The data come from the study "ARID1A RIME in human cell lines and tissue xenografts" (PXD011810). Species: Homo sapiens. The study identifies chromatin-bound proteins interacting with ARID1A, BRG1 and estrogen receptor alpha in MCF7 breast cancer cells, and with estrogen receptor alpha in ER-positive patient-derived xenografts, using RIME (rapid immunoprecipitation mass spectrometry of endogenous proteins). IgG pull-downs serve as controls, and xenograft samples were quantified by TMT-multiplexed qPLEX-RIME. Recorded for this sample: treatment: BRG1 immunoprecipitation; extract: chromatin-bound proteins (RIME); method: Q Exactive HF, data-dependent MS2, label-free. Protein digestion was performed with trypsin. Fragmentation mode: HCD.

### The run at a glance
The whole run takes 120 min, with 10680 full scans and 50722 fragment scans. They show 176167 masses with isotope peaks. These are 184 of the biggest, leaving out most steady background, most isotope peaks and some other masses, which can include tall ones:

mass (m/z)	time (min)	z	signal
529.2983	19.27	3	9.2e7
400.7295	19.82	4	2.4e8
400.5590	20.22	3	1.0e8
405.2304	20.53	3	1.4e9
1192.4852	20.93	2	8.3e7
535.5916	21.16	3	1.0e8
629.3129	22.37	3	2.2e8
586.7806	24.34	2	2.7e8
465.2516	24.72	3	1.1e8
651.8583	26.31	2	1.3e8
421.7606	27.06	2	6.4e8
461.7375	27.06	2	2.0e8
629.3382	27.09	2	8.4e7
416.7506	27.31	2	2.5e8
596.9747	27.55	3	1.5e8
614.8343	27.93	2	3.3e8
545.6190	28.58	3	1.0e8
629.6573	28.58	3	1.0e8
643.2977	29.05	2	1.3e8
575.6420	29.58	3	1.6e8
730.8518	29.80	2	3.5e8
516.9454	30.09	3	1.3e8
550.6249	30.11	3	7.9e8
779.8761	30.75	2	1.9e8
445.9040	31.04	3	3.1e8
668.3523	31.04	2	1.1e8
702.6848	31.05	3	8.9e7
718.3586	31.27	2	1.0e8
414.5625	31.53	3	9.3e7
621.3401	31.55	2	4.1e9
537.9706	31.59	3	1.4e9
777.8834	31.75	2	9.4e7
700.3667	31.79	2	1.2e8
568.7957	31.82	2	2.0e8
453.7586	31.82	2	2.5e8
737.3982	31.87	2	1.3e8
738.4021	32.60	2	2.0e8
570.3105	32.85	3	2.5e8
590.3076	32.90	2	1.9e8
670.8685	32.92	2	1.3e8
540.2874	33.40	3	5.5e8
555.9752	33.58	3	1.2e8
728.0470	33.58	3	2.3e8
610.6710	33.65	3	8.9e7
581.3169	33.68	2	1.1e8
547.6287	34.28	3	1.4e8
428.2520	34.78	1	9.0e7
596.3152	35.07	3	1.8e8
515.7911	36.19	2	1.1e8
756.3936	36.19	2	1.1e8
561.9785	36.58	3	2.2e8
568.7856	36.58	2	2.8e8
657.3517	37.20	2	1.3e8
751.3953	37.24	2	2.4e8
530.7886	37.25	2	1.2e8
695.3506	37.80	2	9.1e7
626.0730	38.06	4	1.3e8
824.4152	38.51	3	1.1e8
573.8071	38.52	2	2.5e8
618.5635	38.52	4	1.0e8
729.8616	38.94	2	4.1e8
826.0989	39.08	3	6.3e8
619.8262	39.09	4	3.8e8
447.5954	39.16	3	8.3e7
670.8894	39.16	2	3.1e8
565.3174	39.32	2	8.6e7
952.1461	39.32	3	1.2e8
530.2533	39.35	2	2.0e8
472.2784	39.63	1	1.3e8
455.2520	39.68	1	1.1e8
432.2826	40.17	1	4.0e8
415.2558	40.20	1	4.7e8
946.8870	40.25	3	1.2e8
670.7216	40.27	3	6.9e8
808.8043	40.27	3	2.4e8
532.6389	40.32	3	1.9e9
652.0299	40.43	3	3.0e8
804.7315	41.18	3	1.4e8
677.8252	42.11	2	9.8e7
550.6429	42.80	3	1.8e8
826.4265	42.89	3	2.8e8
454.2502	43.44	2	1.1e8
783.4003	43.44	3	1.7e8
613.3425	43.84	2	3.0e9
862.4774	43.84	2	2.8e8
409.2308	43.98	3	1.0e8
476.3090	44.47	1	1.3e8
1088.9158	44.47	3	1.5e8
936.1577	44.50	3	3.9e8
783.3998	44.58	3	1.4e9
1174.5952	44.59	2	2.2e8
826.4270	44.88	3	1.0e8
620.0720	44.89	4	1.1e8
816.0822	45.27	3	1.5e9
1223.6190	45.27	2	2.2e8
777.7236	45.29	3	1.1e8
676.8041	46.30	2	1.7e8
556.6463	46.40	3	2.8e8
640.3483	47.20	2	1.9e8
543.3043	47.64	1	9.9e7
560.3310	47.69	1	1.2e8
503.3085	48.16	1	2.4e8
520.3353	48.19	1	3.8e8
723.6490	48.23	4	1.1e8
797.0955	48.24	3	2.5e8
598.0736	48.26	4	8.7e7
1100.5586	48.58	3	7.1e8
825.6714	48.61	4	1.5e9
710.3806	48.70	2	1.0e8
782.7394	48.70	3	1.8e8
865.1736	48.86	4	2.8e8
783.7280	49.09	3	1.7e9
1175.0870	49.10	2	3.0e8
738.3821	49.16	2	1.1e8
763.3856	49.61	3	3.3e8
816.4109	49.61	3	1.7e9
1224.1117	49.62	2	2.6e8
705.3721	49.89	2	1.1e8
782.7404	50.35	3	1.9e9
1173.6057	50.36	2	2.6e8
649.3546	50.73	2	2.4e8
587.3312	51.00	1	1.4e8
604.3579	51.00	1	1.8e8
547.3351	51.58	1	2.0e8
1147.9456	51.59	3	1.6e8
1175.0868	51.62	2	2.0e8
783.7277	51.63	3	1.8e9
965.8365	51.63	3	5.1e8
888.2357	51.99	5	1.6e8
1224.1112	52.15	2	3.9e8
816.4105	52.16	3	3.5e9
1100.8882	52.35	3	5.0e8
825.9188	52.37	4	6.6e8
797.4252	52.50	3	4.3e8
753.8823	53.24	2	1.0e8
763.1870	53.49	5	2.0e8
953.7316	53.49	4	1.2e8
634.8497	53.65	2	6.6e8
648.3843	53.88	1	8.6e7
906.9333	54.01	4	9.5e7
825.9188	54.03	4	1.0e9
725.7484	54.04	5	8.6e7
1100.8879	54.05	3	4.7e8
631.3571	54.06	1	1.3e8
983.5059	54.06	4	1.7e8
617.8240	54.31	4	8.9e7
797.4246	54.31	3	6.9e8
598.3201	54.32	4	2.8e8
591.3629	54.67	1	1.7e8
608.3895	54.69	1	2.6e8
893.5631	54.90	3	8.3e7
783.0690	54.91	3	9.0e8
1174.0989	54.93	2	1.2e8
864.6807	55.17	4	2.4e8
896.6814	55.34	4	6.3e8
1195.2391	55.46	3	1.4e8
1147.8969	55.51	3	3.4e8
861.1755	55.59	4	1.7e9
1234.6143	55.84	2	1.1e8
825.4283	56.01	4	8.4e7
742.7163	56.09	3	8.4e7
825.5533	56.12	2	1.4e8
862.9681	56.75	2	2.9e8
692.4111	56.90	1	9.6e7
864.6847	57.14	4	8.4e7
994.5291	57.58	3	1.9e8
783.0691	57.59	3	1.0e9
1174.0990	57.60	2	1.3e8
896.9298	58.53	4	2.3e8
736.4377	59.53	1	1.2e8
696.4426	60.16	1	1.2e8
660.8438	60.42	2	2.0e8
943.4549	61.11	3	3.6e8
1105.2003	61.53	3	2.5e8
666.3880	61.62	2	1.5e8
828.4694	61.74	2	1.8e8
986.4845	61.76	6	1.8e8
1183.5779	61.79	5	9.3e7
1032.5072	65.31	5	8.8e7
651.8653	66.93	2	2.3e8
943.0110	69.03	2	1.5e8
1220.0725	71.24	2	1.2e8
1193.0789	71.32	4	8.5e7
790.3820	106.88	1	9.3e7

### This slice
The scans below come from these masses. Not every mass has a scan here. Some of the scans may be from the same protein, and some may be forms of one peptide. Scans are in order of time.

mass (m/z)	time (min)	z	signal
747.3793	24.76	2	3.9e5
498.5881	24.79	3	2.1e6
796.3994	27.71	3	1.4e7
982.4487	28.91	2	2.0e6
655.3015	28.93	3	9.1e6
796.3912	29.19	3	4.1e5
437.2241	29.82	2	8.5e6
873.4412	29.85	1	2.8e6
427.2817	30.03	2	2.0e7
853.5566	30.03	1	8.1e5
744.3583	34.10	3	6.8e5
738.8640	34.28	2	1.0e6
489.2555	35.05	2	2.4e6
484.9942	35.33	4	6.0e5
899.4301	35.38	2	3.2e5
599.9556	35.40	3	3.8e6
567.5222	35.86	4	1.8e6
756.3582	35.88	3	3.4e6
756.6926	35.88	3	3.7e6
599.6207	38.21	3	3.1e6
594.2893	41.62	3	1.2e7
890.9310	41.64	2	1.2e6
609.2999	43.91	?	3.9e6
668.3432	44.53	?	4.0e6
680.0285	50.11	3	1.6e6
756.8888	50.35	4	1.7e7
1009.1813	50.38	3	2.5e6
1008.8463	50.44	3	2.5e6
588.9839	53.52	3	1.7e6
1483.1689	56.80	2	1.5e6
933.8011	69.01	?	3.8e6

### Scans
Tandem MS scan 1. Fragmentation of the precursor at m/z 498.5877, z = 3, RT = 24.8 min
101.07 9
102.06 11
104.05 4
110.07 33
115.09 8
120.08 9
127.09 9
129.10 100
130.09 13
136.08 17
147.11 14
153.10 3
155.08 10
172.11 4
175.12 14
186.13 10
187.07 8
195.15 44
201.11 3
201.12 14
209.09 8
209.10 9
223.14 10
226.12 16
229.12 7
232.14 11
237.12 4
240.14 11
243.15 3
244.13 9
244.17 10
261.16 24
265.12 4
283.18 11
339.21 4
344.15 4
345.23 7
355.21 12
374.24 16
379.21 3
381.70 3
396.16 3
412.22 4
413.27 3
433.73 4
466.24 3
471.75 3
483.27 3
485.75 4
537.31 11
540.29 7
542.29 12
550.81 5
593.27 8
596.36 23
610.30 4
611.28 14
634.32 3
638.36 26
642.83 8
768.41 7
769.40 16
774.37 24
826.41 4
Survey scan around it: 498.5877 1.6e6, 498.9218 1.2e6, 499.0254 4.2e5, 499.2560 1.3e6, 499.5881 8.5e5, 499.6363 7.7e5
Match: QKQGEGPMTYLNK
Est. probability: 0.99
From: Grainyhead-like protein 2 homolog (GRHL2, Q6ISB3)
Assignments:
- y1, 147.11
- y2, 261.16
- y3, 374.24
- y4, 537.31
- y5, 638.36
- y6, 769.40
- y7^2, 433.73
- y1-H2O, 129.10
- y1-NH3, 130.09
- y2-H2O, 243.15
- y2-NH3, 244.13
- b2-NH3, 240.14
- b2-H2O^2, 120.08
- b6-H2O, 610.30
- b6-NH3, 611.28
- a1, 101.07
- internal-MTY, 396.16
- imm(E), 102.06
- imm(M), 104.05
- imm(Y), 136.08

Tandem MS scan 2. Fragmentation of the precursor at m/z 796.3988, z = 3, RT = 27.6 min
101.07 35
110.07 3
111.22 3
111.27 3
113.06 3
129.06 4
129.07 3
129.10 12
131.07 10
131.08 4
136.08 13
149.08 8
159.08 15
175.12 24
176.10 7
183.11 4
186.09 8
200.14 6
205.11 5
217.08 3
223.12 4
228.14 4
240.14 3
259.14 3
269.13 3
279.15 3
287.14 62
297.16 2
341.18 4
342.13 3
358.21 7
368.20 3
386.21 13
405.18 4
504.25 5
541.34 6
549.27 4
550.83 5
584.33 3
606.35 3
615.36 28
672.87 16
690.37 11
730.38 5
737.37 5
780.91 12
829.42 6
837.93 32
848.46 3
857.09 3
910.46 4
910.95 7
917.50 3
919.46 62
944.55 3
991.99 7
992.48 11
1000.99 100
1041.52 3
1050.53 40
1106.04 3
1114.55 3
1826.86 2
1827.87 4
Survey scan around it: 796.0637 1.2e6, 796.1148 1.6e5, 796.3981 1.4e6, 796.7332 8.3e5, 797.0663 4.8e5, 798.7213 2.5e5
Match: TGQVYYNTDDEREGGSVLVKR with an M+1 precursor
Est. probability: 0.99
From: Grainyhead-like protein 2 homolog (GRHL2, Q6ISB3)
Assignments:
- y1, 175.12
- y9, 944.55
- y10^2, 550.83
- y11^2, 615.36
- y12^2, 672.87
- y13^2, 730.38
- y14^2, 780.91
- y15^2, 837.93
- y16^2, 919.46
- y17^2, 1000.99
- y18^2, 1050.53
- y19^2, 1114.55
- b2, 159.08
- b3, 287.14
- b4, 386.21
- b5, 549.27
- y11-H2O^2, 606.35
- y15-NH3^2, 829.42
- y16-H2O^2, 910.46
- y16-NH3^2, 910.95
- y17-H2O^2, 991.99
- y17-NH3^2, 992.48
- y18-H2O^2, 1041.52
- y19-NH3^2, 1106.04
- b3-H2O, 269.13
- b4-H2O, 368.20
- a2, 131.08
- a3, 259.14
- a4, 358.21
- internal-GQ, 186.09
- internal-QV-CO, 200.14
- internal-TD, 217.08
- internal-QV, 228.14
- imm(Q), 101.07
- imm(Y), 136.08

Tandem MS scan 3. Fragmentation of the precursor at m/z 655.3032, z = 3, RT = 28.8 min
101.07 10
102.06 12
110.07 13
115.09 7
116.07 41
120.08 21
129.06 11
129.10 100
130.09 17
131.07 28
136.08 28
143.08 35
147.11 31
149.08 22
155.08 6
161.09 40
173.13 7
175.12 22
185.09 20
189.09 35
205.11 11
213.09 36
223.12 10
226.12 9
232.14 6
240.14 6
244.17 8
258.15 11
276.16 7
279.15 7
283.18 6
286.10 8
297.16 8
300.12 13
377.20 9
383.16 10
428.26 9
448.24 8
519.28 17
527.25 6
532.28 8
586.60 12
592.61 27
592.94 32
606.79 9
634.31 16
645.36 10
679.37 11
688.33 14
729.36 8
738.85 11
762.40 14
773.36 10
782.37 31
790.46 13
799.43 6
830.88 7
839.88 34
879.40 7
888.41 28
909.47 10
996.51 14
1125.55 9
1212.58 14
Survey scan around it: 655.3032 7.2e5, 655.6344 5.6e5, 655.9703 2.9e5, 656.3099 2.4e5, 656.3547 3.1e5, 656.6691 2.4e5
Match: STPDSTYSESFKDAATEK
Est. probability: 0.99
From: Grainyhead-like protein 2 homolog (GRHL2, Q6ISB3)
Assignments:
- y1, 147.11
- y2, 276.16
- y3, 377.20
- y4, 448.24
- y5, 519.28
- y6, 634.31
- y7, 762.40
- y8, 909.47
- y9, 996.51
- y10, 1125.55
- y11, 1212.58
- y11^2, 606.79
- y12^2, 688.33
- y13^2, 738.85
- y14^2, 782.37
- y15^2, 839.88
- y16^2, 888.41
- y16^3, 592.61
- b2, 189.09
- y1-H2O, 129.10
- y1-NH3, 130.09
- y14-H2O^2, 773.36
- y15-H2O^2, 830.88
- y16-H2O^2, 879.40
- b4-H2O, 383.16
- a2, 161.09
- a3, 258.15
- internal-AA-CO, 115.09
- internal-AA, 143.08
- internal-PD-CO, 185.09
- internal-PD, 213.09
- internal-PDS, 300.12
- imm(E), 102.06
- imm(F), 120.08
- imm(Y), 136.08
- y16^3 M+1, 592.94

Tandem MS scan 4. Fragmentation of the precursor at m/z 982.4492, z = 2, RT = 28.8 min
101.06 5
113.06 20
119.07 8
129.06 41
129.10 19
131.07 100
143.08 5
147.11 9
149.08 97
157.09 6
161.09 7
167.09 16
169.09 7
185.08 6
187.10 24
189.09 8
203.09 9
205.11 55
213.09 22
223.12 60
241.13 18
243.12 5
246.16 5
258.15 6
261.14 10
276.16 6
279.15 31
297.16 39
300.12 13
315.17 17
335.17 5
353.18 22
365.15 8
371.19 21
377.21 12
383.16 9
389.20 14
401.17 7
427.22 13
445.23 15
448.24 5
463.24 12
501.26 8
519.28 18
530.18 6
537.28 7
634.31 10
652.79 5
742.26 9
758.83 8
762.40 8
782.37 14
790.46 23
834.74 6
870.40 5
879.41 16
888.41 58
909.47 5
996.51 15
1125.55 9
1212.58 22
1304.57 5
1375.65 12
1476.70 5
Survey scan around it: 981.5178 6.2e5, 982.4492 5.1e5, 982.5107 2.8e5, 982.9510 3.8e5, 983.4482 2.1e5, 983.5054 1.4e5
The same neutral mass as scan 3, at another charge and at about the same time. Shared peaks include that scan's y6, y7, y8, y9, y10, y11, y14^2 and y16^2.
Match: STPDSTYSESFKDAATEK
Est. probability: 0.99
From: Grainyhead-like protein 2 homolog (GRHL2, Q6ISB3)
Assignments:
- y1, 147.11
- y2, 276.16
- y3, 377.21
- y4, 448.24
- y5, 519.28
- y6, 634.31
- y7, 762.40
- y8, 909.47
- y9, 996.51
- y10, 1125.55
- y11, 1212.58
- y12, 1375.65
- y13, 1476.70
- y14^2, 782.37
- y16^2, 888.41
- b2, 189.09
- b4, 401.17
- b14^2, 758.83
- y1-H2O, 129.10
- y16-H2O^2, 879.41
- b4-H2O, 383.16
- a2, 161.09
- a3, 258.15
- internal-PDS, 300.12
- internal-KDA, 315.17

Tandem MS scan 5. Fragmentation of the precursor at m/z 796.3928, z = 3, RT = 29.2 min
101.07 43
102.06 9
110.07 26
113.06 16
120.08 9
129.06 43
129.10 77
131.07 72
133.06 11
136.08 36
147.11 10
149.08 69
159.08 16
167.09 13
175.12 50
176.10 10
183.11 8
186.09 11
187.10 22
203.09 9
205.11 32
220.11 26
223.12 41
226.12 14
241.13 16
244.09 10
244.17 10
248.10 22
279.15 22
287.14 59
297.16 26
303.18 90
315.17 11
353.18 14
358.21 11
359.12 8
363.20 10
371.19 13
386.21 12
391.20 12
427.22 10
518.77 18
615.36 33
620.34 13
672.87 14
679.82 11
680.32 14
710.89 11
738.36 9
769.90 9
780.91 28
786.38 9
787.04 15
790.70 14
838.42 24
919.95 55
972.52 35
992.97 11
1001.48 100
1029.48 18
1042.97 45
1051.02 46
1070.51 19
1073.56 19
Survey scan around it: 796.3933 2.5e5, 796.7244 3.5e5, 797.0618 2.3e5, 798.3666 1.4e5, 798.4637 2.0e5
Match: TGQVYYN(deam)TDDEREGGSVLVKR
Est. probability: 0.99
From: Grainyhead-like protein 2 homolog (GRHL2, Q6ISB3)
Assignments:
- y1, 175.12
- y11^2, 615.36
- y12^2, 672.87
- y14^2, 780.91
- y15^2, 838.42
- y16^2, 919.95
- y17^2, 1001.48
- y18^2, 1051.02
- b2, 159.08
- b3, 287.14
- b4, 386.21
- b19^2, 1042.97
- y17-NH3^2, 992.97
- a4, 358.21
- internal-EGG, 244.09
- internal-QVY, 391.20
- imm(Q), 101.07
- imm(E), 102.06
- imm(Y), 136.08

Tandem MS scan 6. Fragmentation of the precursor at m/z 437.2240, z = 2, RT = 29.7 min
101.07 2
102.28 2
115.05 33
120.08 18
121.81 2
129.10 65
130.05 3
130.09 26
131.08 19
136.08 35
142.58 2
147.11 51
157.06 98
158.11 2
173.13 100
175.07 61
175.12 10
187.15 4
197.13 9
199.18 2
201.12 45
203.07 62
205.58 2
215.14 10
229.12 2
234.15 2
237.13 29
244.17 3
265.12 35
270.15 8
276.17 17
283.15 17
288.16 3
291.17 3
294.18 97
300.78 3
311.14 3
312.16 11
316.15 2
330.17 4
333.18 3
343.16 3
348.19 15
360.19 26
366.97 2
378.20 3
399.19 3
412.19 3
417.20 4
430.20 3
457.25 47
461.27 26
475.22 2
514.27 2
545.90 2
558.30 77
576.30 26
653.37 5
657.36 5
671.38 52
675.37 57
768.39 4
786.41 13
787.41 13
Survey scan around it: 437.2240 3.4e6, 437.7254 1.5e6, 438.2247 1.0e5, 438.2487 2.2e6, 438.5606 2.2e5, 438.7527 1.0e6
Match: SDITYFK
Est. probability: 0.99
From: Grainyhead-like protein 2 homolog (GRHL2, Q6ISB3)
Assignments:
- y1, 147.11
- y2, 294.18
- y3, 457.25
- y4, 558.30
- y5, 671.38
- y6, 786.41
- b2, 203.07
- b3, 316.15
- b4, 417.20
- y1-H2O, 129.10
- y1-NH3, 130.09
- y2-H2O, 276.17
- y5-H2O, 653.37
- y6-H2O, 768.39
- b4-H2O, 399.19
- a2, 175.07
- a3, 288.16
- internal-IT-CO, 187.15
- internal-IT-H2O, 197.13
- internal-DI-CO, 201.12
- internal-IT, 215.14
- internal-DI, 229.12
- internal-TY-CO, 237.13
- internal-TY, 265.12
- internal-YF-CO, 283.15
- internal-YF, 311.14
- internal-DIT-H2O, 312.16
- internal-DIT, 330.17
- internal-ITY-H2O, 360.19
- internal-ITY, 378.20
- internal-TYF, 412.19
- imm(F), 120.08
- imm(Y), 136.08
- y6 M+1, 787.41

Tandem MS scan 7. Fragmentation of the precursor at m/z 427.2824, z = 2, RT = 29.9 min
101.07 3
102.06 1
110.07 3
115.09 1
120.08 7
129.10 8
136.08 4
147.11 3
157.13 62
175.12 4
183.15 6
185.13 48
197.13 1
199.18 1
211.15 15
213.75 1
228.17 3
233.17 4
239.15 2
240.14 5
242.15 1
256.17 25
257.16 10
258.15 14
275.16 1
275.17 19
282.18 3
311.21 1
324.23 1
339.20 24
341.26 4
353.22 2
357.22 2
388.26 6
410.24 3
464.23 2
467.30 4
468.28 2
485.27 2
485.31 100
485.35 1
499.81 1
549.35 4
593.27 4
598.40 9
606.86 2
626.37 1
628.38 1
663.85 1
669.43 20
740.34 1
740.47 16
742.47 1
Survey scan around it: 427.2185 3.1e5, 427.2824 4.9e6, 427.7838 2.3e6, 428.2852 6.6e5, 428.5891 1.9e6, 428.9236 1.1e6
Match: LAAIPLQK
Est. probability: 0.99
From: Grainyhead-like protein 2 homolog (GRHL2, Q6ISB3)
Assignments:
- y1, 147.11
- y2, 275.17
- y3, 388.26
- y4, 485.31
- y5, 598.40
- y6, 669.43
- y7, 740.47
- b2, 185.13
- b3, 256.17
- y1-H2O, 129.10
- y2-H2O, 257.16
- y2-NH3, 258.15
- y4-H2O, 467.30
- y4-NH3, 468.28
- a2, 157.13
- a3, 228.17
- internal-IP-CO, 183.15
- internal-IP, 211.15
- internal-LQ, 242.15
- internal-AIP, 282.18
- internal-IPL, 324.23
- internal-PLQ, 339.20
- internal-AAIP, 353.22
- imm(Q), 101.07

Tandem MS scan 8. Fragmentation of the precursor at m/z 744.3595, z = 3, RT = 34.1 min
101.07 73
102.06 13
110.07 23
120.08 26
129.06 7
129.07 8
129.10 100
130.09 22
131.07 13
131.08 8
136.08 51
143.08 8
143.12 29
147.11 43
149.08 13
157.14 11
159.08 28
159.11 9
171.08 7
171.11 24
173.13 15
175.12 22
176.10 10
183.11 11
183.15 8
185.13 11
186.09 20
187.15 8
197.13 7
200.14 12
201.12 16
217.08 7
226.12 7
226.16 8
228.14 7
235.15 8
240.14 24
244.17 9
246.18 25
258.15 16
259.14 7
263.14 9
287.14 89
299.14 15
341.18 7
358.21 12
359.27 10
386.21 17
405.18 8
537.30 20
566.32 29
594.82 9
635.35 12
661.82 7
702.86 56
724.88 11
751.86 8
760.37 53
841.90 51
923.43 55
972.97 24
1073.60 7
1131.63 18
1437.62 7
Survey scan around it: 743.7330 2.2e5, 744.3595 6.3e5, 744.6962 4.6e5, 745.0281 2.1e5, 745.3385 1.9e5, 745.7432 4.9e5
Against scan 5, the neutral mass is about 156.10 Da lighter. Shared peaks include that scan's b2, b3 and b4. Shifted by that mass, divided by the ion's charge: that scan's y11^2 to 537.30 (y10^2 here), y12^2 to 594.82 (y11^2 here), y14^2 to 702.86 (y13^2 here), y15^2 to 760.37 (y14^2 here), y16^2 to 841.90 (y15^2 here).
Match: TGQVYYN(deam)TDDEREGGSVLVK
Est. probability: 0.99
From: Grainyhead-like protein 2 homolog (GRHL2, Q6ISB3)
Assignments:
- y1, 147.11
- y2, 246.18
- y3, 359.27
- y10, 1073.60
- y10^2, 537.30
- y11^2, 594.82
- y13^2, 702.86
- y14^2, 760.37
- y15^2, 841.90
- y16^2, 923.43
- y17^2, 972.97
- b2, 159.08
- b3, 287.14
- b4, 386.21
- y1-H2O, 129.10
- y1-NH3, 130.09
- y14-NH3^2, 751.86
- a2, 131.08
- a3, 259.14
- a4, 358.21
- internal-GQ, 186.09
- internal-QV-CO, 200.14
- internal-N(deam)T, 217.08
- internal-QV, 228.14
- internal-VY-CO, 235.15
- internal-VY, 263.14
- imm(Q), 101.07
- imm(E), 102.06
- imm(Y), 136.08

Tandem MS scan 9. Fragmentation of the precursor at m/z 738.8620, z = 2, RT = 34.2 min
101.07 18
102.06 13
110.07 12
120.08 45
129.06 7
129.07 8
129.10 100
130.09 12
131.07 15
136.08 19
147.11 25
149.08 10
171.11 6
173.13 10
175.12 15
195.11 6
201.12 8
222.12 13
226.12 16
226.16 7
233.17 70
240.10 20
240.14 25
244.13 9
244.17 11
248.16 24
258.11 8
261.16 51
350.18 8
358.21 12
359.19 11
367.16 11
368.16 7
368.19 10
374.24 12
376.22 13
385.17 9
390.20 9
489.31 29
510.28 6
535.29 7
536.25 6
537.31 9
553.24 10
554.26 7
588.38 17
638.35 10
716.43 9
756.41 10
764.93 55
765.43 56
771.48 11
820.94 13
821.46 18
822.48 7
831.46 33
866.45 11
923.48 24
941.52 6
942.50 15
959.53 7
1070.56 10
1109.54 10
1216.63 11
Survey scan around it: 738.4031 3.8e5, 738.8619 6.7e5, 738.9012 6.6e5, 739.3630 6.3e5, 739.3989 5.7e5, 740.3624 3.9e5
Against scan 1, this peptide measures about 17.03 Da lighter. Shared peaks include that scan's y1, y2, y3, y4 and y5.
Match: (pyro)-QKQGEGPMTYLNK
Est. probability: 0.90
From: Grainyhead-like protein 2 homolog (GRHL2, Q6ISB3)
Assignments:
- y1, 147.11
- y2, 261.16
- y3, 374.24
- y4, 537.31
- y5, 638.35
- y7, 866.45
- y8, 923.48
- y10, 1109.54
- b2, 240.14
- b3, 368.19
- b5, 554.26
- y1-H2O, 129.10
- y1-NH3, 130.09
- y2-NH3, 244.13
- b2-H2O, 222.12
- b3-H2O, 350.18
- b5-H2O, 536.25
- imm(Q), 101.07
- imm(E), 102.06
- imm(Y), 136.08

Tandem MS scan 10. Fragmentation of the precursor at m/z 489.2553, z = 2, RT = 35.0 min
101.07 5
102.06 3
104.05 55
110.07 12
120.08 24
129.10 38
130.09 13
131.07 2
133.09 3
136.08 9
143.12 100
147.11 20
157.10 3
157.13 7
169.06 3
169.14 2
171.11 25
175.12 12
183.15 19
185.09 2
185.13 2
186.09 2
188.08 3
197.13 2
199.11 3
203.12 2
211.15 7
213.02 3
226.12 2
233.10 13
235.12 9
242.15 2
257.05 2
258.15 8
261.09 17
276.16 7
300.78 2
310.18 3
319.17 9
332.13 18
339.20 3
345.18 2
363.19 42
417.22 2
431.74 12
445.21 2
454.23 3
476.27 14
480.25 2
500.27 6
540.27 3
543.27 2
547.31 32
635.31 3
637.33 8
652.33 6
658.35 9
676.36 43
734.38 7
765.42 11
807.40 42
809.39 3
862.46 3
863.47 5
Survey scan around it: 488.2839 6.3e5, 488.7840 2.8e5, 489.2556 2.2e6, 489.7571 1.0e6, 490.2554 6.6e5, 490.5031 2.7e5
Match: GLMEAISEK
Est. probability: 0.99
From: Grainyhead-like protein 2 homolog (GRHL2, Q6ISB3)
Assignments:
- y1, 147.11
- y2, 276.16
- y3, 363.19
- y4, 476.27
- y5, 547.31
- y6, 676.36
- y7, 807.40
- b2, 171.11
- y1-H2O, 129.10
- y1-NH3, 130.09
- y2-H2O, 258.15
- y3-H2O, 345.18
- y6-H2O, 658.35
- a2, 143.12
- precursor-H2O^2, 480.25
- internal-AI-CO, 157.13
- internal-AI, 185.13
- internal-ME-CO, 233.10
- internal-ME, 261.09
- internal-MEA, 332.13
- internal-LMEA, 445.21
- imm(E), 102.06
- imm(M), 104.05

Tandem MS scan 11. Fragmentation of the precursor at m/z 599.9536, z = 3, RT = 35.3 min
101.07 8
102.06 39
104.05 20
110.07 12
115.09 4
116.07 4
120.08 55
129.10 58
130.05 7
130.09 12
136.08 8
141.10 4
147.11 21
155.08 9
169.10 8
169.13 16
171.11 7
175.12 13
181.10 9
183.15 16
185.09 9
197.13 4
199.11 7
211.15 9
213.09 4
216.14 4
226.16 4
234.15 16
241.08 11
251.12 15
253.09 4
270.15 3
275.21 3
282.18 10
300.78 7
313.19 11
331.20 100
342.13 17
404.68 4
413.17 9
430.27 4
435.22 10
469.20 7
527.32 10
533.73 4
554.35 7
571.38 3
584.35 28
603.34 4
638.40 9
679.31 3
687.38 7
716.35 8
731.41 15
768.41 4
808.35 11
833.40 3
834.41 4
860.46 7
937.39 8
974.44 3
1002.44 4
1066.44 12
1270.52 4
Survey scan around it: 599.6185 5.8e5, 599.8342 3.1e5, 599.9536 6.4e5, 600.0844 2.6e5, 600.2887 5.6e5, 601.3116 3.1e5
Match: MFRPM(ox)EEEFGPVPSK with an M+1 precursor
Est. probability: 0.98
From: Grainyhead-like protein 2 homolog (GRHL2, Q6ISB3)
Assignments:
- y1, 147.11
- y2, 234.15
- y3, 331.20
- y4, 430.27
- y5, 527.32
- y6, 584.35
- y7, 731.41
- y8, 860.46
- y14^2, 833.40
- b3, 435.22
- b5, 679.31
- b6, 808.35
- b6^2, 404.68
- b7, 937.39
- b7^2, 469.20
- b8, 1066.44
- b8^2, 533.73
- b10, 1270.52
- y1-H2O, 129.10
- y1-NH3, 130.09
- y2-H2O, 216.14
- y3-H2O, 313.19
- b8-CH4SO, 1002.44
- a2, 251.12
- internal-GP, 155.08
- internal-PV-CO, 169.13
- internal-PS, 185.09
- internal-PV, 197.13
- imm(E), 102.06
- imm(M), 104.05
- imm(F), 120.08

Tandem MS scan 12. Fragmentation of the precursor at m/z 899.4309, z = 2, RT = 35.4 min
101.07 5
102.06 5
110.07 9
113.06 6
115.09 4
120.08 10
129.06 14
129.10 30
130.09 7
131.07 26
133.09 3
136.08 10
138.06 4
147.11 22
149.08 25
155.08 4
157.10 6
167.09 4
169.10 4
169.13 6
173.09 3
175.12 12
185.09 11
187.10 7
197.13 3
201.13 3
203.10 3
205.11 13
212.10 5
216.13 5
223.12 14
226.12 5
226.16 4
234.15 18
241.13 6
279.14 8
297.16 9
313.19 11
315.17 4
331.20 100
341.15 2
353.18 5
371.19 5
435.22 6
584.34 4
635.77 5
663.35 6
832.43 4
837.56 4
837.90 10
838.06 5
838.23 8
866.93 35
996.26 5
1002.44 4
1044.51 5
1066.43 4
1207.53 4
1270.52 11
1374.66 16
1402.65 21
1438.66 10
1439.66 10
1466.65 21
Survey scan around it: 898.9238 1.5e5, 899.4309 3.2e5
Match: MFRPM(ox)EEEFGPVPSK with an M+1 precursor
Est. probability: 0.95
From: Grainyhead-like protein 2 homolog (GRHL2, Q6ISB3)
Assignments:
- y1, 147.11
- y2, 234.15
- y3, 331.20
- y6, 584.34
- b3, 435.22
- b8, 1066.43
- b10, 1270.52
- b10^2, 635.77
- b12, 1466.65
- y1-H2O, 129.10
- y1-NH3, 130.09
- y2-H2O, 216.13
- y3-H2O, 313.19
- b8-CH4SO, 1002.44
- b12-CH4SO, 1402.65
- a12, 1438.66
- precursor-CH4SO^2, 866.93
- imm(E), 102.06
- imm(F), 120.08
- a12 M+1, 1439.66

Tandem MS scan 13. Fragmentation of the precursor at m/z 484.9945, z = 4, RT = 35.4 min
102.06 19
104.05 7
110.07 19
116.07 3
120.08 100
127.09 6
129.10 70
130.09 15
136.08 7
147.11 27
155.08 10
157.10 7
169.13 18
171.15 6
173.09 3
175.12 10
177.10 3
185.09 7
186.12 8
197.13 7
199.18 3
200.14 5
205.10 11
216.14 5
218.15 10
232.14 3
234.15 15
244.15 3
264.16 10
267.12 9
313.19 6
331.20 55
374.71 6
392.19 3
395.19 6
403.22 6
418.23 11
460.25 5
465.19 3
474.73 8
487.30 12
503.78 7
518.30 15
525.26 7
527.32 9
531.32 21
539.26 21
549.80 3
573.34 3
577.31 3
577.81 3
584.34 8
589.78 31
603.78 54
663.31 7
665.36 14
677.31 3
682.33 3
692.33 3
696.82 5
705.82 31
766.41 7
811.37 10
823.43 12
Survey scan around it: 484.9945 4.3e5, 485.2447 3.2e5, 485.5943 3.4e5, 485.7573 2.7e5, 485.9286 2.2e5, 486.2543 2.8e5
Match: RMFRPMEEEFGPVPSK
Est. probability: 0.99
From: Grainyhead-like protein 2 homolog (GRHL2, Q6ISB3)
Assignments:
- y1, 147.11
- y2, 234.15
- y3, 331.20
- y5, 527.32
- y5^2, 264.16
- y6, 584.34
- b7^2, 474.73
- b8^2, 539.26
- b9^2, 603.78
- b10^2, 677.31
- b11^2, 705.82
- y1-H2O, 129.10
- y1-NH3, 130.09
- y2-H2O, 216.14
- y3-H2O, 313.19
- y3-H2O^2, 157.10
- b11-H2O^2, 696.82
- internal-GP-CO, 127.09
- internal-GP, 155.08
- internal-PV-CO, 169.13
- internal-FG-CO, 177.10
- internal-PS, 185.09
- internal-PV, 197.13
- internal-FG, 205.10
- imm(E), 102.06
- imm(M), 104.05
- imm(F), 120.08

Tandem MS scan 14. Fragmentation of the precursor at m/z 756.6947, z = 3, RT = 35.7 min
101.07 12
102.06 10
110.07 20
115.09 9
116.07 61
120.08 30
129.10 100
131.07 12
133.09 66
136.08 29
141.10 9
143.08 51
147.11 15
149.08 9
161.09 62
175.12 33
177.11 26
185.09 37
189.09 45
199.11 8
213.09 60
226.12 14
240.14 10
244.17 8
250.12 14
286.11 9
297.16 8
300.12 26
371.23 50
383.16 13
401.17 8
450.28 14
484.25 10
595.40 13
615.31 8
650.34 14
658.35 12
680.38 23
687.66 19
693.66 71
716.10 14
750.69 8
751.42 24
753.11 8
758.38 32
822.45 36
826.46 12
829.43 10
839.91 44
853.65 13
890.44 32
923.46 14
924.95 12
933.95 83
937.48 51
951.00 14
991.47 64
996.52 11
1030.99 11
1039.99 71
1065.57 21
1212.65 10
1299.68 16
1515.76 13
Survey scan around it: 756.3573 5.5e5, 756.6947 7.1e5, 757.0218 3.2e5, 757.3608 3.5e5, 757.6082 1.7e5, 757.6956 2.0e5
Match: STPDSTYSESFKDAATEKFR with an M+1 precursor
Est. probability: 0.99
From: Grainyhead-like protein 2 homolog (GRHL2, Q6ISB3)
Assignments:
- y1, 175.12
- y3, 450.28
- y5, 680.38
- y6, 751.42
- y7, 822.45
- y8, 937.48
- y9, 1065.57
- y10, 1212.65
- y11, 1299.68
- y11^2, 650.34
- y13, 1515.76
- y13^2, 758.38
- y14^2, 839.91
- y15^2, 890.44
- y16^2, 933.95
- y17^2, 991.47
- y18^2, 1039.99
- y18^3, 693.66
- b2, 189.09
- b4, 401.17
- y16-H2O^2, 924.95
- y18-H2O^2, 1030.99
- b4-H2O, 383.16
- a2, 161.09
- internal-AA-CO, 115.09
- internal-AA, 143.08
- internal-PD-CO, 185.09
- internal-TP, 199.11
- internal-PD, 213.09
- internal-PDS, 300.12
- imm(E), 102.06
- imm(F), 120.08
- imm(Y), 136.08

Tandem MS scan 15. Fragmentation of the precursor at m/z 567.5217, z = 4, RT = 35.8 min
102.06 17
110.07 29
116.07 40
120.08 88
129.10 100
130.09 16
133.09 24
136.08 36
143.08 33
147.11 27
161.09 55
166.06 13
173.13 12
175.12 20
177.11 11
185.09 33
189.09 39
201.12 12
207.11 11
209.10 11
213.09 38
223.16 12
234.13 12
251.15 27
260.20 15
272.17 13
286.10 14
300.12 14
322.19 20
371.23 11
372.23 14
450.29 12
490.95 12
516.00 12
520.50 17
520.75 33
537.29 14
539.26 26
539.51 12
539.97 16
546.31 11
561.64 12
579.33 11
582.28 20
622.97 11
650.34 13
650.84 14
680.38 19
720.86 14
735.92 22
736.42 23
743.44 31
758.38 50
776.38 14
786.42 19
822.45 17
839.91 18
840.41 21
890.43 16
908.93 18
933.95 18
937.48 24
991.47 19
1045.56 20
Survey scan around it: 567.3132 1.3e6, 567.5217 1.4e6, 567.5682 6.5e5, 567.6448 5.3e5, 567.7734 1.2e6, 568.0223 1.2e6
Compared with scan 3, this peptide measures about 303.17 Da heavier. Shared peaks include that scan's b2. Shifted by that mass: that scan's y1 to 450.29 (y3 here), y2 to 579.33 (y4 here), y3 to 680.38 (y5 here), y5 to 822.45 (y7 here), y6 to 937.48 (y8 here).
Match: STPDSTYSESFKDAATEKFR
Est. probability: 0.99
From: Grainyhead-like protein 2 homolog (GRHL2, Q6ISB3)
Assignments:
- y1, 175.12
- y2, 322.19
- y3, 450.29
- y4, 579.33
- y5, 680.38
- y7, 822.45
- y8, 937.48
- y11^2, 650.34
- y13^2, 758.38
- y14^2, 839.91
- y15^2, 890.43
- y16^2, 933.95
- y16^3, 622.97
- y17^2, 991.47
- y18^4, 520.50
- b2, 189.09
- a2, 161.09
- internal-PDS, 300.12
- imm(E), 102.06
- imm(F), 120.08
- imm(Y), 136.08
- y18^4 M+1, 520.75
- y11^2 M+1, 650.84
- y14^2 M+1, 840.41

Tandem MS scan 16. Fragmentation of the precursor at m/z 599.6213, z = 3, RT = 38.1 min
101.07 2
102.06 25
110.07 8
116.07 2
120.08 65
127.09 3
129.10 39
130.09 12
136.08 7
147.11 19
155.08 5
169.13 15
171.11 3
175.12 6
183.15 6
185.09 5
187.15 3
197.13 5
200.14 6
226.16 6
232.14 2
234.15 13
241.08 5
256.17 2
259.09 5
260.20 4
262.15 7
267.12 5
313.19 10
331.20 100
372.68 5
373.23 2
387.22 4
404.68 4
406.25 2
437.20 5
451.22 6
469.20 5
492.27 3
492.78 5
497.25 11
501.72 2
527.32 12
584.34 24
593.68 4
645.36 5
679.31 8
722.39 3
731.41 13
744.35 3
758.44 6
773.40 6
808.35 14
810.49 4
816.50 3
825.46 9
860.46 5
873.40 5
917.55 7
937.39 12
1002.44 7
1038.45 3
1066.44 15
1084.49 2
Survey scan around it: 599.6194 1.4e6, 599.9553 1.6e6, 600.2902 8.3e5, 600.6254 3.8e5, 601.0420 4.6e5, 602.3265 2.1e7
Against scan 13, this peptide measures about 140.11 Da lighter. Recurring here: that scan's y1, y2, y3, y5 and y6. Moved by the same mass, divided by the ion's charge: that scan's b7^2 to 404.68 (b6^2 here), b8^2 to 469.20 (b7^2 here).
Match: M(ox)FRPMEEEFGPVPSK
Est. probability: 0.90
Alternatives: MFRPM(ox)EEEFGPVPSK 0.05
Positional isomers that this scan does not fully resolve.
From: Grainyhead-like protein 2 homolog (GRHL2, Q6ISB3)
Assignments, taking the likeliest candidate:
- y1, 147.11
- y2, 234.15
- y3, 331.20
- y5, 527.32
- y6, 584.34
- y7, 731.41
- y8, 860.46
- b3, 451.22
- b5, 679.31
- b6, 808.35
- b6^2, 404.68
- b7, 937.39
- b7^2, 469.20
- b8, 1066.44
- y1-H2O, 129.10
- y1-NH3, 130.09
- y3-H2O, 313.19
- b3-CH4SO, 387.22
- b6-CH4SO, 744.35
- b7-CH4SO, 873.40
- b8-CH4SO, 1002.44
- a2, 267.12
- a8, 1038.45
- internal-GP-CO, 127.09
- internal-GP, 155.08
- internal-PV-CO, 169.13
- internal-PS, 185.09
- internal-PV, 197.13
- internal-EE-H2O, 241.08
- internal-EE, 259.09
- imm(E), 102.06
- imm(F), 120.08

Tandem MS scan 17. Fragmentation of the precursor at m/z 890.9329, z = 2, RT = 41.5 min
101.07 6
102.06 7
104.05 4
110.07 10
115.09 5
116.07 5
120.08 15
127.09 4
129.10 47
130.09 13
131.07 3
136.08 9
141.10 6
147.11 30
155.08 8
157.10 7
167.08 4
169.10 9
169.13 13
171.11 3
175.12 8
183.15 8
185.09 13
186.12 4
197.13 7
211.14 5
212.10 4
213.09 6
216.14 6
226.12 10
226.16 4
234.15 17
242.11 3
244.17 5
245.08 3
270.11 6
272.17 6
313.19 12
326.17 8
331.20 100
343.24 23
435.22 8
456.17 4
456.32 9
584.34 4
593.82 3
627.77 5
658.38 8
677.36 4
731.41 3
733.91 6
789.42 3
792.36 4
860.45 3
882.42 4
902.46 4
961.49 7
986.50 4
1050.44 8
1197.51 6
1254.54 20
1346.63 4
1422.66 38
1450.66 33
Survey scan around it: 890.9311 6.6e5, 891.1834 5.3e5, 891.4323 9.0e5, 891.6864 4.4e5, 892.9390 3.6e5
Compared with scan 16, this peptide measures about 15.99 Da lighter. Recurring here: that scan's y1, y2, y3, y6, y7 and y8. Moved by the same mass: that scan's b3 to 435.22, b6 to 792.36, b8 to 1050.44.
Match: MFRPMEEEFGPVPSK
Est. probability: 0.99
From: Grainyhead-like protein 2 homolog (GRHL2, Q6ISB3)
Assignments:
- y1, 147.11
- y2, 234.15
- y3, 331.20
- y6, 584.34
- y7, 731.41
- y8, 860.45
- y12, 1346.63
- b3, 435.22
- b6, 792.36
- b8, 1050.44
- b9, 1197.51
- b10, 1254.54
- b10^2, 627.77
- b12, 1450.66
- y1-H2O, 129.10
- y1-NH3, 130.09
- y2-H2O, 216.14
- y3-H2O, 313.19
- a12, 1422.66
- precursor-NH3^2, 882.42
- internal-GP-CO, 127.09
- internal-GP, 155.08
- internal-PS-CO, 157.10
- internal-PS-H2O, 167.08
- internal-PV-CO, 169.13
- internal-PS, 185.09
- internal-PV, 197.13
- imm(E), 102.06
- imm(M), 104.05
- imm(F), 120.08

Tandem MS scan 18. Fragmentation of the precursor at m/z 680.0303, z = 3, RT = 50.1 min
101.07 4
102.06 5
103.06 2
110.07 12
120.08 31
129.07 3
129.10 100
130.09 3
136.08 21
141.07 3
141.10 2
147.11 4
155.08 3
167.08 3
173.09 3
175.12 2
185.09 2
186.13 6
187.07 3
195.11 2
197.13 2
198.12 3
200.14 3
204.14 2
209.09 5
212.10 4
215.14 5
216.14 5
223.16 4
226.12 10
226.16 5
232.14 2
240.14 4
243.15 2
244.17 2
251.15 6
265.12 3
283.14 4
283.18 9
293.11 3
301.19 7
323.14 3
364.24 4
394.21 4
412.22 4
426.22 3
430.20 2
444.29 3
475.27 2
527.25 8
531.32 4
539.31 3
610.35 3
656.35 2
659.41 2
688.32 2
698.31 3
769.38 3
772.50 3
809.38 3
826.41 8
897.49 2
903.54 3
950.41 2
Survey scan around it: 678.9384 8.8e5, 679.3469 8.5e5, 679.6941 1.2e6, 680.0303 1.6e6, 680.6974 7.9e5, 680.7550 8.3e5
Match: KETDDVFDALMLKSPTVK with an M+1 precursor
Est. probability: 0.90
From: Grainyhead-like protein 2 homolog (GRHL2, Q6ISB3)
Assignments:
- y1, 147.11
- y4, 444.29
- y5, 531.32
- y6, 659.41
- y7, 772.50
- y8, 903.54
- b6, 688.32
- y1-H2O, 129.10
- y1-NH3, 130.09
- b2-H2O, 240.14
- imm(E), 102.06
- imm(F), 120.08

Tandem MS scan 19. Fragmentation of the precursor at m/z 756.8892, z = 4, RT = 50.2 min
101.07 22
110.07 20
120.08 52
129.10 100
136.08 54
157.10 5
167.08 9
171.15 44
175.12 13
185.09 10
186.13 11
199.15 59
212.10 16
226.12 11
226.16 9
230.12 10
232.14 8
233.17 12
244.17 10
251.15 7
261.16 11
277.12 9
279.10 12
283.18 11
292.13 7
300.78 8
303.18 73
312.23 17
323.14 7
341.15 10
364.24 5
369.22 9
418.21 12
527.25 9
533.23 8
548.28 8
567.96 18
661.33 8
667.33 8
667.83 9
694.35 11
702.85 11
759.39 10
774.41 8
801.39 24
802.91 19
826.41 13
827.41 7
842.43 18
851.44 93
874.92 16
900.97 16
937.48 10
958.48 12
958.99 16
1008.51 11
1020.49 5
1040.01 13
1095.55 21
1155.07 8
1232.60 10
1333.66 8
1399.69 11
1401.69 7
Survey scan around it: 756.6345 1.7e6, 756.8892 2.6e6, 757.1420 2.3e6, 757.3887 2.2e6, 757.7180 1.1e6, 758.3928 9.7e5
Match: VVIFEQTQYDVPSLATHSAYLKDDQR with an M+1 precursor
Est. probability: 0.95
From: Grainyhead-like protein 2 homolog (GRHL2, Q6ISB3)
Assignments:
- y1, 175.12
- y2, 303.18
- y3, 418.21
- y4, 533.23
- y5, 661.33
- y6, 774.41
- y7, 937.48
- y8, 1008.51
- y9, 1095.55
- y9^2, 548.28
- y10, 1232.60
- y11, 1333.66
- y11^2, 667.33
- y12^2, 702.85
- y13^2, 759.39
- y14^2, 802.91
- y15^2, 851.44
- y15^3, 567.96
- y16^2, 900.97
- y17^2, 958.48
- y18^2, 1040.01
- b2, 199.15
- b3, 312.23
- y15-H2O^2, 842.43
- a2, 171.15
- internal-PS-CO, 157.10
- internal-PS-H2O, 167.08
- internal-PS, 185.09
- internal-QT-H2O, 212.10
- internal-QT, 230.12
- internal-IF-CO, 233.17
- internal-IF, 261.16
- internal-FE, 277.12
- internal-YD, 279.10
- internal-QY, 292.13
- internal-PSLA, 369.22
- imm(Q), 101.07
- imm(H), 110.07
- imm(F), 120.08
- imm(Y), 136.08
- y11^2 M+1, 667.83
- y17^2 M+1, 958.99

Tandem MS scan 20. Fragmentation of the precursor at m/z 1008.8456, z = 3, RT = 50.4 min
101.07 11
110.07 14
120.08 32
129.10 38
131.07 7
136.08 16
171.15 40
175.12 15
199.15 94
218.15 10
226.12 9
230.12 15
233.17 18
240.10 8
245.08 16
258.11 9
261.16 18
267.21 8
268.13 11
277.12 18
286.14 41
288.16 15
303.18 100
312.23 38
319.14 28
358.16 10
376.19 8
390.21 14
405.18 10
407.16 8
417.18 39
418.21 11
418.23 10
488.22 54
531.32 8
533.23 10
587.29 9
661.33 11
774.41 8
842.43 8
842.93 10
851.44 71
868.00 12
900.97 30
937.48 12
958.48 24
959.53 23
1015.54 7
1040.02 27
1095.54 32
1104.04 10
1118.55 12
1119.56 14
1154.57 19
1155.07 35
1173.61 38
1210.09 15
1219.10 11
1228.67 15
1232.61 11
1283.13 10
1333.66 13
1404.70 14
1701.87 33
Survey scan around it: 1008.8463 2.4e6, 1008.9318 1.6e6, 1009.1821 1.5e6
Match: VVIFEQTQYDVPSLATHSAYLKDDQR with an M+1 precursor
Est. probability: 0.90
Alternatives: VVIFEQ(deam)TQYDVPSLATHSAYLKDDQR 0.05
The extra dalton could be deamidation or an isotope peak.
From: Grainyhead-like protein 2 homolog (GRHL2, Q6ISB3)
Assignments, taking the likeliest candidate:
- y1, 175.12
- y2, 303.18
- y3, 418.21
- y4, 533.23
- y5, 661.33
- y6, 774.41
- y7, 937.48
- y9, 1095.54
- y10, 1232.61
- y11, 1333.66
- y12, 1404.70
- y15, 1701.87
- y15^2, 851.44
- y16^2, 900.97
- y17^2, 958.48
- y18^2, 1040.02
- y19^2, 1104.04
- y20^2, 1154.57
- y22^2, 1283.13
- b2, 199.15
- b3, 312.23
- y15-H2O^2, 842.43
- y15-NH3^2, 842.93
- y21-NH3^2, 1210.09
- a2, 171.15
- internal-QT, 230.12
- internal-IF-CO, 233.17
- internal-EQ-H2O, 240.10
- internal-EQ, 258.11
- internal-IF, 261.16
- internal-FE, 277.12
- internal-IFE, 390.21
- internal-FEQ, 405.18
- internal-QYD, 407.16
- imm(Q), 101.07
- imm(H), 110.07
- imm(F), 120.08
- imm(Y), 136.08
- y20^2 M+1, 1155.07

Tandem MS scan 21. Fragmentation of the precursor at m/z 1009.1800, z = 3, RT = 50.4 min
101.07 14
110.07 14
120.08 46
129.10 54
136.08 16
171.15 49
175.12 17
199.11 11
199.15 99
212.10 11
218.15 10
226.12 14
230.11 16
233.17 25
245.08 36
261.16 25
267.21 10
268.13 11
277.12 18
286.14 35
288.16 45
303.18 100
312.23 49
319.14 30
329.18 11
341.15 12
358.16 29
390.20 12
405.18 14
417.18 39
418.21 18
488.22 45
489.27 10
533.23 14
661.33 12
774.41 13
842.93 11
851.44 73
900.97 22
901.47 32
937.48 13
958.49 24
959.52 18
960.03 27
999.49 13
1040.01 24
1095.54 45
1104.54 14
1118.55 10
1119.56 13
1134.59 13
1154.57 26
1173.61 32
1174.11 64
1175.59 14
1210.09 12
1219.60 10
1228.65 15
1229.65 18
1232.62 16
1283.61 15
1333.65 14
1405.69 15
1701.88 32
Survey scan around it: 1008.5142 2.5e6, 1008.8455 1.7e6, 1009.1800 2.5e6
Match: VVIFEQ(deam)TQYDVPSLATHSAYLKDDQR with an M+1 precursor
Est. probability: 0.45
Alternatives: VVIFEQTQYDVPSLATHSAYLKDDQR with an M+2 precursor 0.25; VVIFEQTQ(deam)YDVPSLATHSAYLKDDQR with an M+1 precursor 0.15
The extra dalton could be deamidation or an isotope peak.
From: Grainyhead-like protein 2 homolog (GRHL2, Q6ISB3)
Assignments, taking the likeliest candidate:
- y1, 175.12
- y2, 303.18
- y3, 418.21
- y4, 533.23
- y5, 661.33
- y6, 774.41
- y7, 937.48
- y9, 1095.54
- y10, 1232.62
- y11, 1333.65
- y15, 1701.88
- y15^2, 851.44
- y16^2, 900.97
- y17^2, 958.49
- y18^2, 1040.01
- y20^2, 1154.57
- y22^2, 1283.61
- b2, 199.15
- b3, 312.23
- y15-NH3^2, 842.93
- y21-H2O^2, 1210.09
- a2, 171.15
- internal-TQ-H2O, 212.10
- internal-TQ, 230.11
- internal-IF-CO, 233.17
- internal-IF, 261.16
- internal-FE, 277.12
- internal-IFE, 390.20
- internal-VIFE, 489.27
- imm(Q), 101.07
- imm(H), 110.07
- imm(F), 120.08
- imm(Y), 136.08
- y16^2 M+1, 901.47

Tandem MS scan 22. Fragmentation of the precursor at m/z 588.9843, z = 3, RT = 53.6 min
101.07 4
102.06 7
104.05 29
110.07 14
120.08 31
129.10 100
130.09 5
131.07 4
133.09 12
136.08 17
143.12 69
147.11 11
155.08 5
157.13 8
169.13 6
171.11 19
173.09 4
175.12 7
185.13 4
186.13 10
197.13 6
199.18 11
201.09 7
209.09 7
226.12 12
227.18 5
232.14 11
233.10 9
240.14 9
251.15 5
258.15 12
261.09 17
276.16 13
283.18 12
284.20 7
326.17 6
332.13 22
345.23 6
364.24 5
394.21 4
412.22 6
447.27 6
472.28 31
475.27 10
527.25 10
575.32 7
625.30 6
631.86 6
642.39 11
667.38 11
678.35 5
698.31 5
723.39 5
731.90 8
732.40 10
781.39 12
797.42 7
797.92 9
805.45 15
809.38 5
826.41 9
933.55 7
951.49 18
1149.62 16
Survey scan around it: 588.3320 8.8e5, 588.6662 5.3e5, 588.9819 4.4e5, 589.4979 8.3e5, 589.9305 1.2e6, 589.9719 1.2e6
Match: GLMEAISEKYGLPVEK with an M+1 precursor
Est. probability: 0.99
From: Grainyhead-like protein 2 homolog (GRHL2, Q6ISB3)
Assignments:
- y1, 147.11
- y2, 276.16
- y4, 472.28
- y6, 642.39
- y7, 805.45
- y8, 933.55
- y10, 1149.62
- y10^2, 575.32
- y11^2, 631.86
- y12^2, 667.38
- y13^2, 731.90
- y14^2, 797.42
- b2, 171.11
- y1-H2O, 129.10
- y1-NH3, 130.09
- y2-H2O, 258.15
- a2, 143.12
- internal-PVE, 326.17
- internal-MEA, 332.13
- imm(E), 102.06
- imm(M), 104.05
- imm(Y), 136.08
- y13^2 M+1, 732.40
- y14^2 M+1, 797.92

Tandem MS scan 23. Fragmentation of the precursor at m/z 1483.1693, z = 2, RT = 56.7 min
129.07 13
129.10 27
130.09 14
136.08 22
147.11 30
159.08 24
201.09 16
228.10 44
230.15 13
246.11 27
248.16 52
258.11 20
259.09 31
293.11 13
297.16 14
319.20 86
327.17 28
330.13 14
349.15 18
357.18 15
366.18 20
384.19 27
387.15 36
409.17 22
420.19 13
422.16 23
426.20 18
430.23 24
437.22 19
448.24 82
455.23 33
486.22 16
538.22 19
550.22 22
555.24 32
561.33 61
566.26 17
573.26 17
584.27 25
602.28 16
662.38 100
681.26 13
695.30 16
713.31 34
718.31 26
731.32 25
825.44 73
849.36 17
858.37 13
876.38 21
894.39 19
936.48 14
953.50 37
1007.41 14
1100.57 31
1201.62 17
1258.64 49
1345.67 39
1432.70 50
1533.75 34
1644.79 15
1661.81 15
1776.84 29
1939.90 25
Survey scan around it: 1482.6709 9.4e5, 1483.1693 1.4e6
Match: SASVGAEEYMYDQTSSGTFQYTLEATK with an M+1 precursor
Est. probability: 0.99
From: Grainyhead-like protein 2 homolog (GRHL2, Q6ISB3)
Assignments:
- y1, 147.11
- y2, 248.16
- y3, 319.20
- y4, 448.24
- y5, 561.33
- y6, 662.38
- y7, 825.44
- y8, 953.50
- y9, 1100.57
- y10, 1201.62
- y11, 1258.64
- y12, 1345.67
- y13, 1432.70
- y14, 1533.75
- y15, 1661.81
- y16, 1776.84
- y17, 1939.90
- b2, 159.08
- b3, 246.11
- b7, 602.28
- b8, 731.32
- b9, 894.39
- y1-H2O, 129.10
- y1-NH3, 130.09
- y2-H2O, 230.15
- y4-H2O, 430.23
- y8-NH3, 936.48
- y15-NH3, 1644.79
- b3-H2O, 228.10
- b4-H2O, 327.17
- b5-H2O, 384.19
- b6-H2O, 455.23
- b7-H2O, 584.27
- b8-H2O, 713.31
- b9-H2O, 876.38
- b10-H2O, 1007.41
- internal-GA, 129.07
- internal-AE, 201.09
- internal-GAE, 258.11
- internal-EE, 259.09
- internal-EY, 293.11
- internal-AEE, 330.13
- internal-VGAE, 357.18
- internal-GAEE, 387.15
- internal-EEY, 422.16
- imm(Y), 136.08

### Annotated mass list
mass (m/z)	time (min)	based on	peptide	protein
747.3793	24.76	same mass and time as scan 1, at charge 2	QKQGEGPMTYLNK	GRHL2
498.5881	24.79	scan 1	QKQGEGPMTYLNK	GRHL2
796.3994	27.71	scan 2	TGQVYYNTDDEREGGSVLVKR with an M+1 precursor	GRHL2
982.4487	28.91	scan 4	STPDSTYSESFKDAATEK	GRHL2
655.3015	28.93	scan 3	STPDSTYSESFKDAATEK	GRHL2
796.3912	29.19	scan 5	TGQVYYN(deam)TDDEREGGSVLVKR	GRHL2
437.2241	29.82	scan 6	SDITYFK	GRHL2
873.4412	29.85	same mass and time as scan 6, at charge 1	SDITYFK	GRHL2
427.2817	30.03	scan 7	LAAIPLQK	GRHL2
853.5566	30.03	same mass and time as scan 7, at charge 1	LAAIPLQK	GRHL2
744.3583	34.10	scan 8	TGQVYYN(deam)TDDEREGGSVLVK	GRHL2
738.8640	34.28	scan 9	(pyro)-QKQGEGPMTYLNK	GRHL2
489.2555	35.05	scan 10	GLMEAISEK	GRHL2
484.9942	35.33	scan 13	RMFRPMEEEFGPVPSK	GRHL2
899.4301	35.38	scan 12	MFRPM(ox)EEEFGPVPSK with an M+1 precursor	GRHL2
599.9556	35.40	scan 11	MFRPM(ox)EEEFGPVPSK with an M+1 precursor	GRHL2
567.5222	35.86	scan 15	STPDSTYSESFKDAATEKFR	GRHL2
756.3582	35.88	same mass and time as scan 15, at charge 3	STPDSTYSESFKDAATEKFR	GRHL2
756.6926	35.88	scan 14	STPDSTYSESFKDAATEKFR with an M+1 precursor	GRHL2
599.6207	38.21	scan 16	M(ox)FRPMEEEFGPVPSK (site uncertain)	GRHL2
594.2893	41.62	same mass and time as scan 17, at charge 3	MFRPMEEEFGPVPSK	GRHL2
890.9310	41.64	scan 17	MFRPMEEEFGPVPSK	GRHL2
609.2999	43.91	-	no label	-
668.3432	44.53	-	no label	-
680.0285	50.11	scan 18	KETDDVFDALMLKSPTVK with an M+1 precursor	GRHL2
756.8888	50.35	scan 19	VVIFEQTQYDVPSLATHSAYLKDDQR with an M+1 precursor	GRHL2
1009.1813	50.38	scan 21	VVIFEQ(deam)TQYDVPSLATHSAYLKDDQR with an M+1 precursor (uncertain)	GRHL2
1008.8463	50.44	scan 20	VVIFEQTQYDVPSLATHSAYLKDDQR with an M+1 precursor	GRHL2
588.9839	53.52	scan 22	GLMEAISEKYGLPVEK with an M+1 precursor	GRHL2
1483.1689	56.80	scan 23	SASVGAEEYMYDQTSSGTFQYTLEATK with an M+1 precursor	GRHL2
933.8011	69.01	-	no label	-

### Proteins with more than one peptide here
- Scans 1, 2, 3, 4, 5, 6, 7, 8, 9, 10, 11, 12, 13, 14, 15, 16, 17, 18, 19, 20, 21, 22 and 23: 14 peptides of Grainyhead-like protein 2 homolog (GRHL2, Q6ISB3). These scans cover residues 184-256, 260-272, 454-461, 463-469, 493-528 and 544-577 of its 625 residues.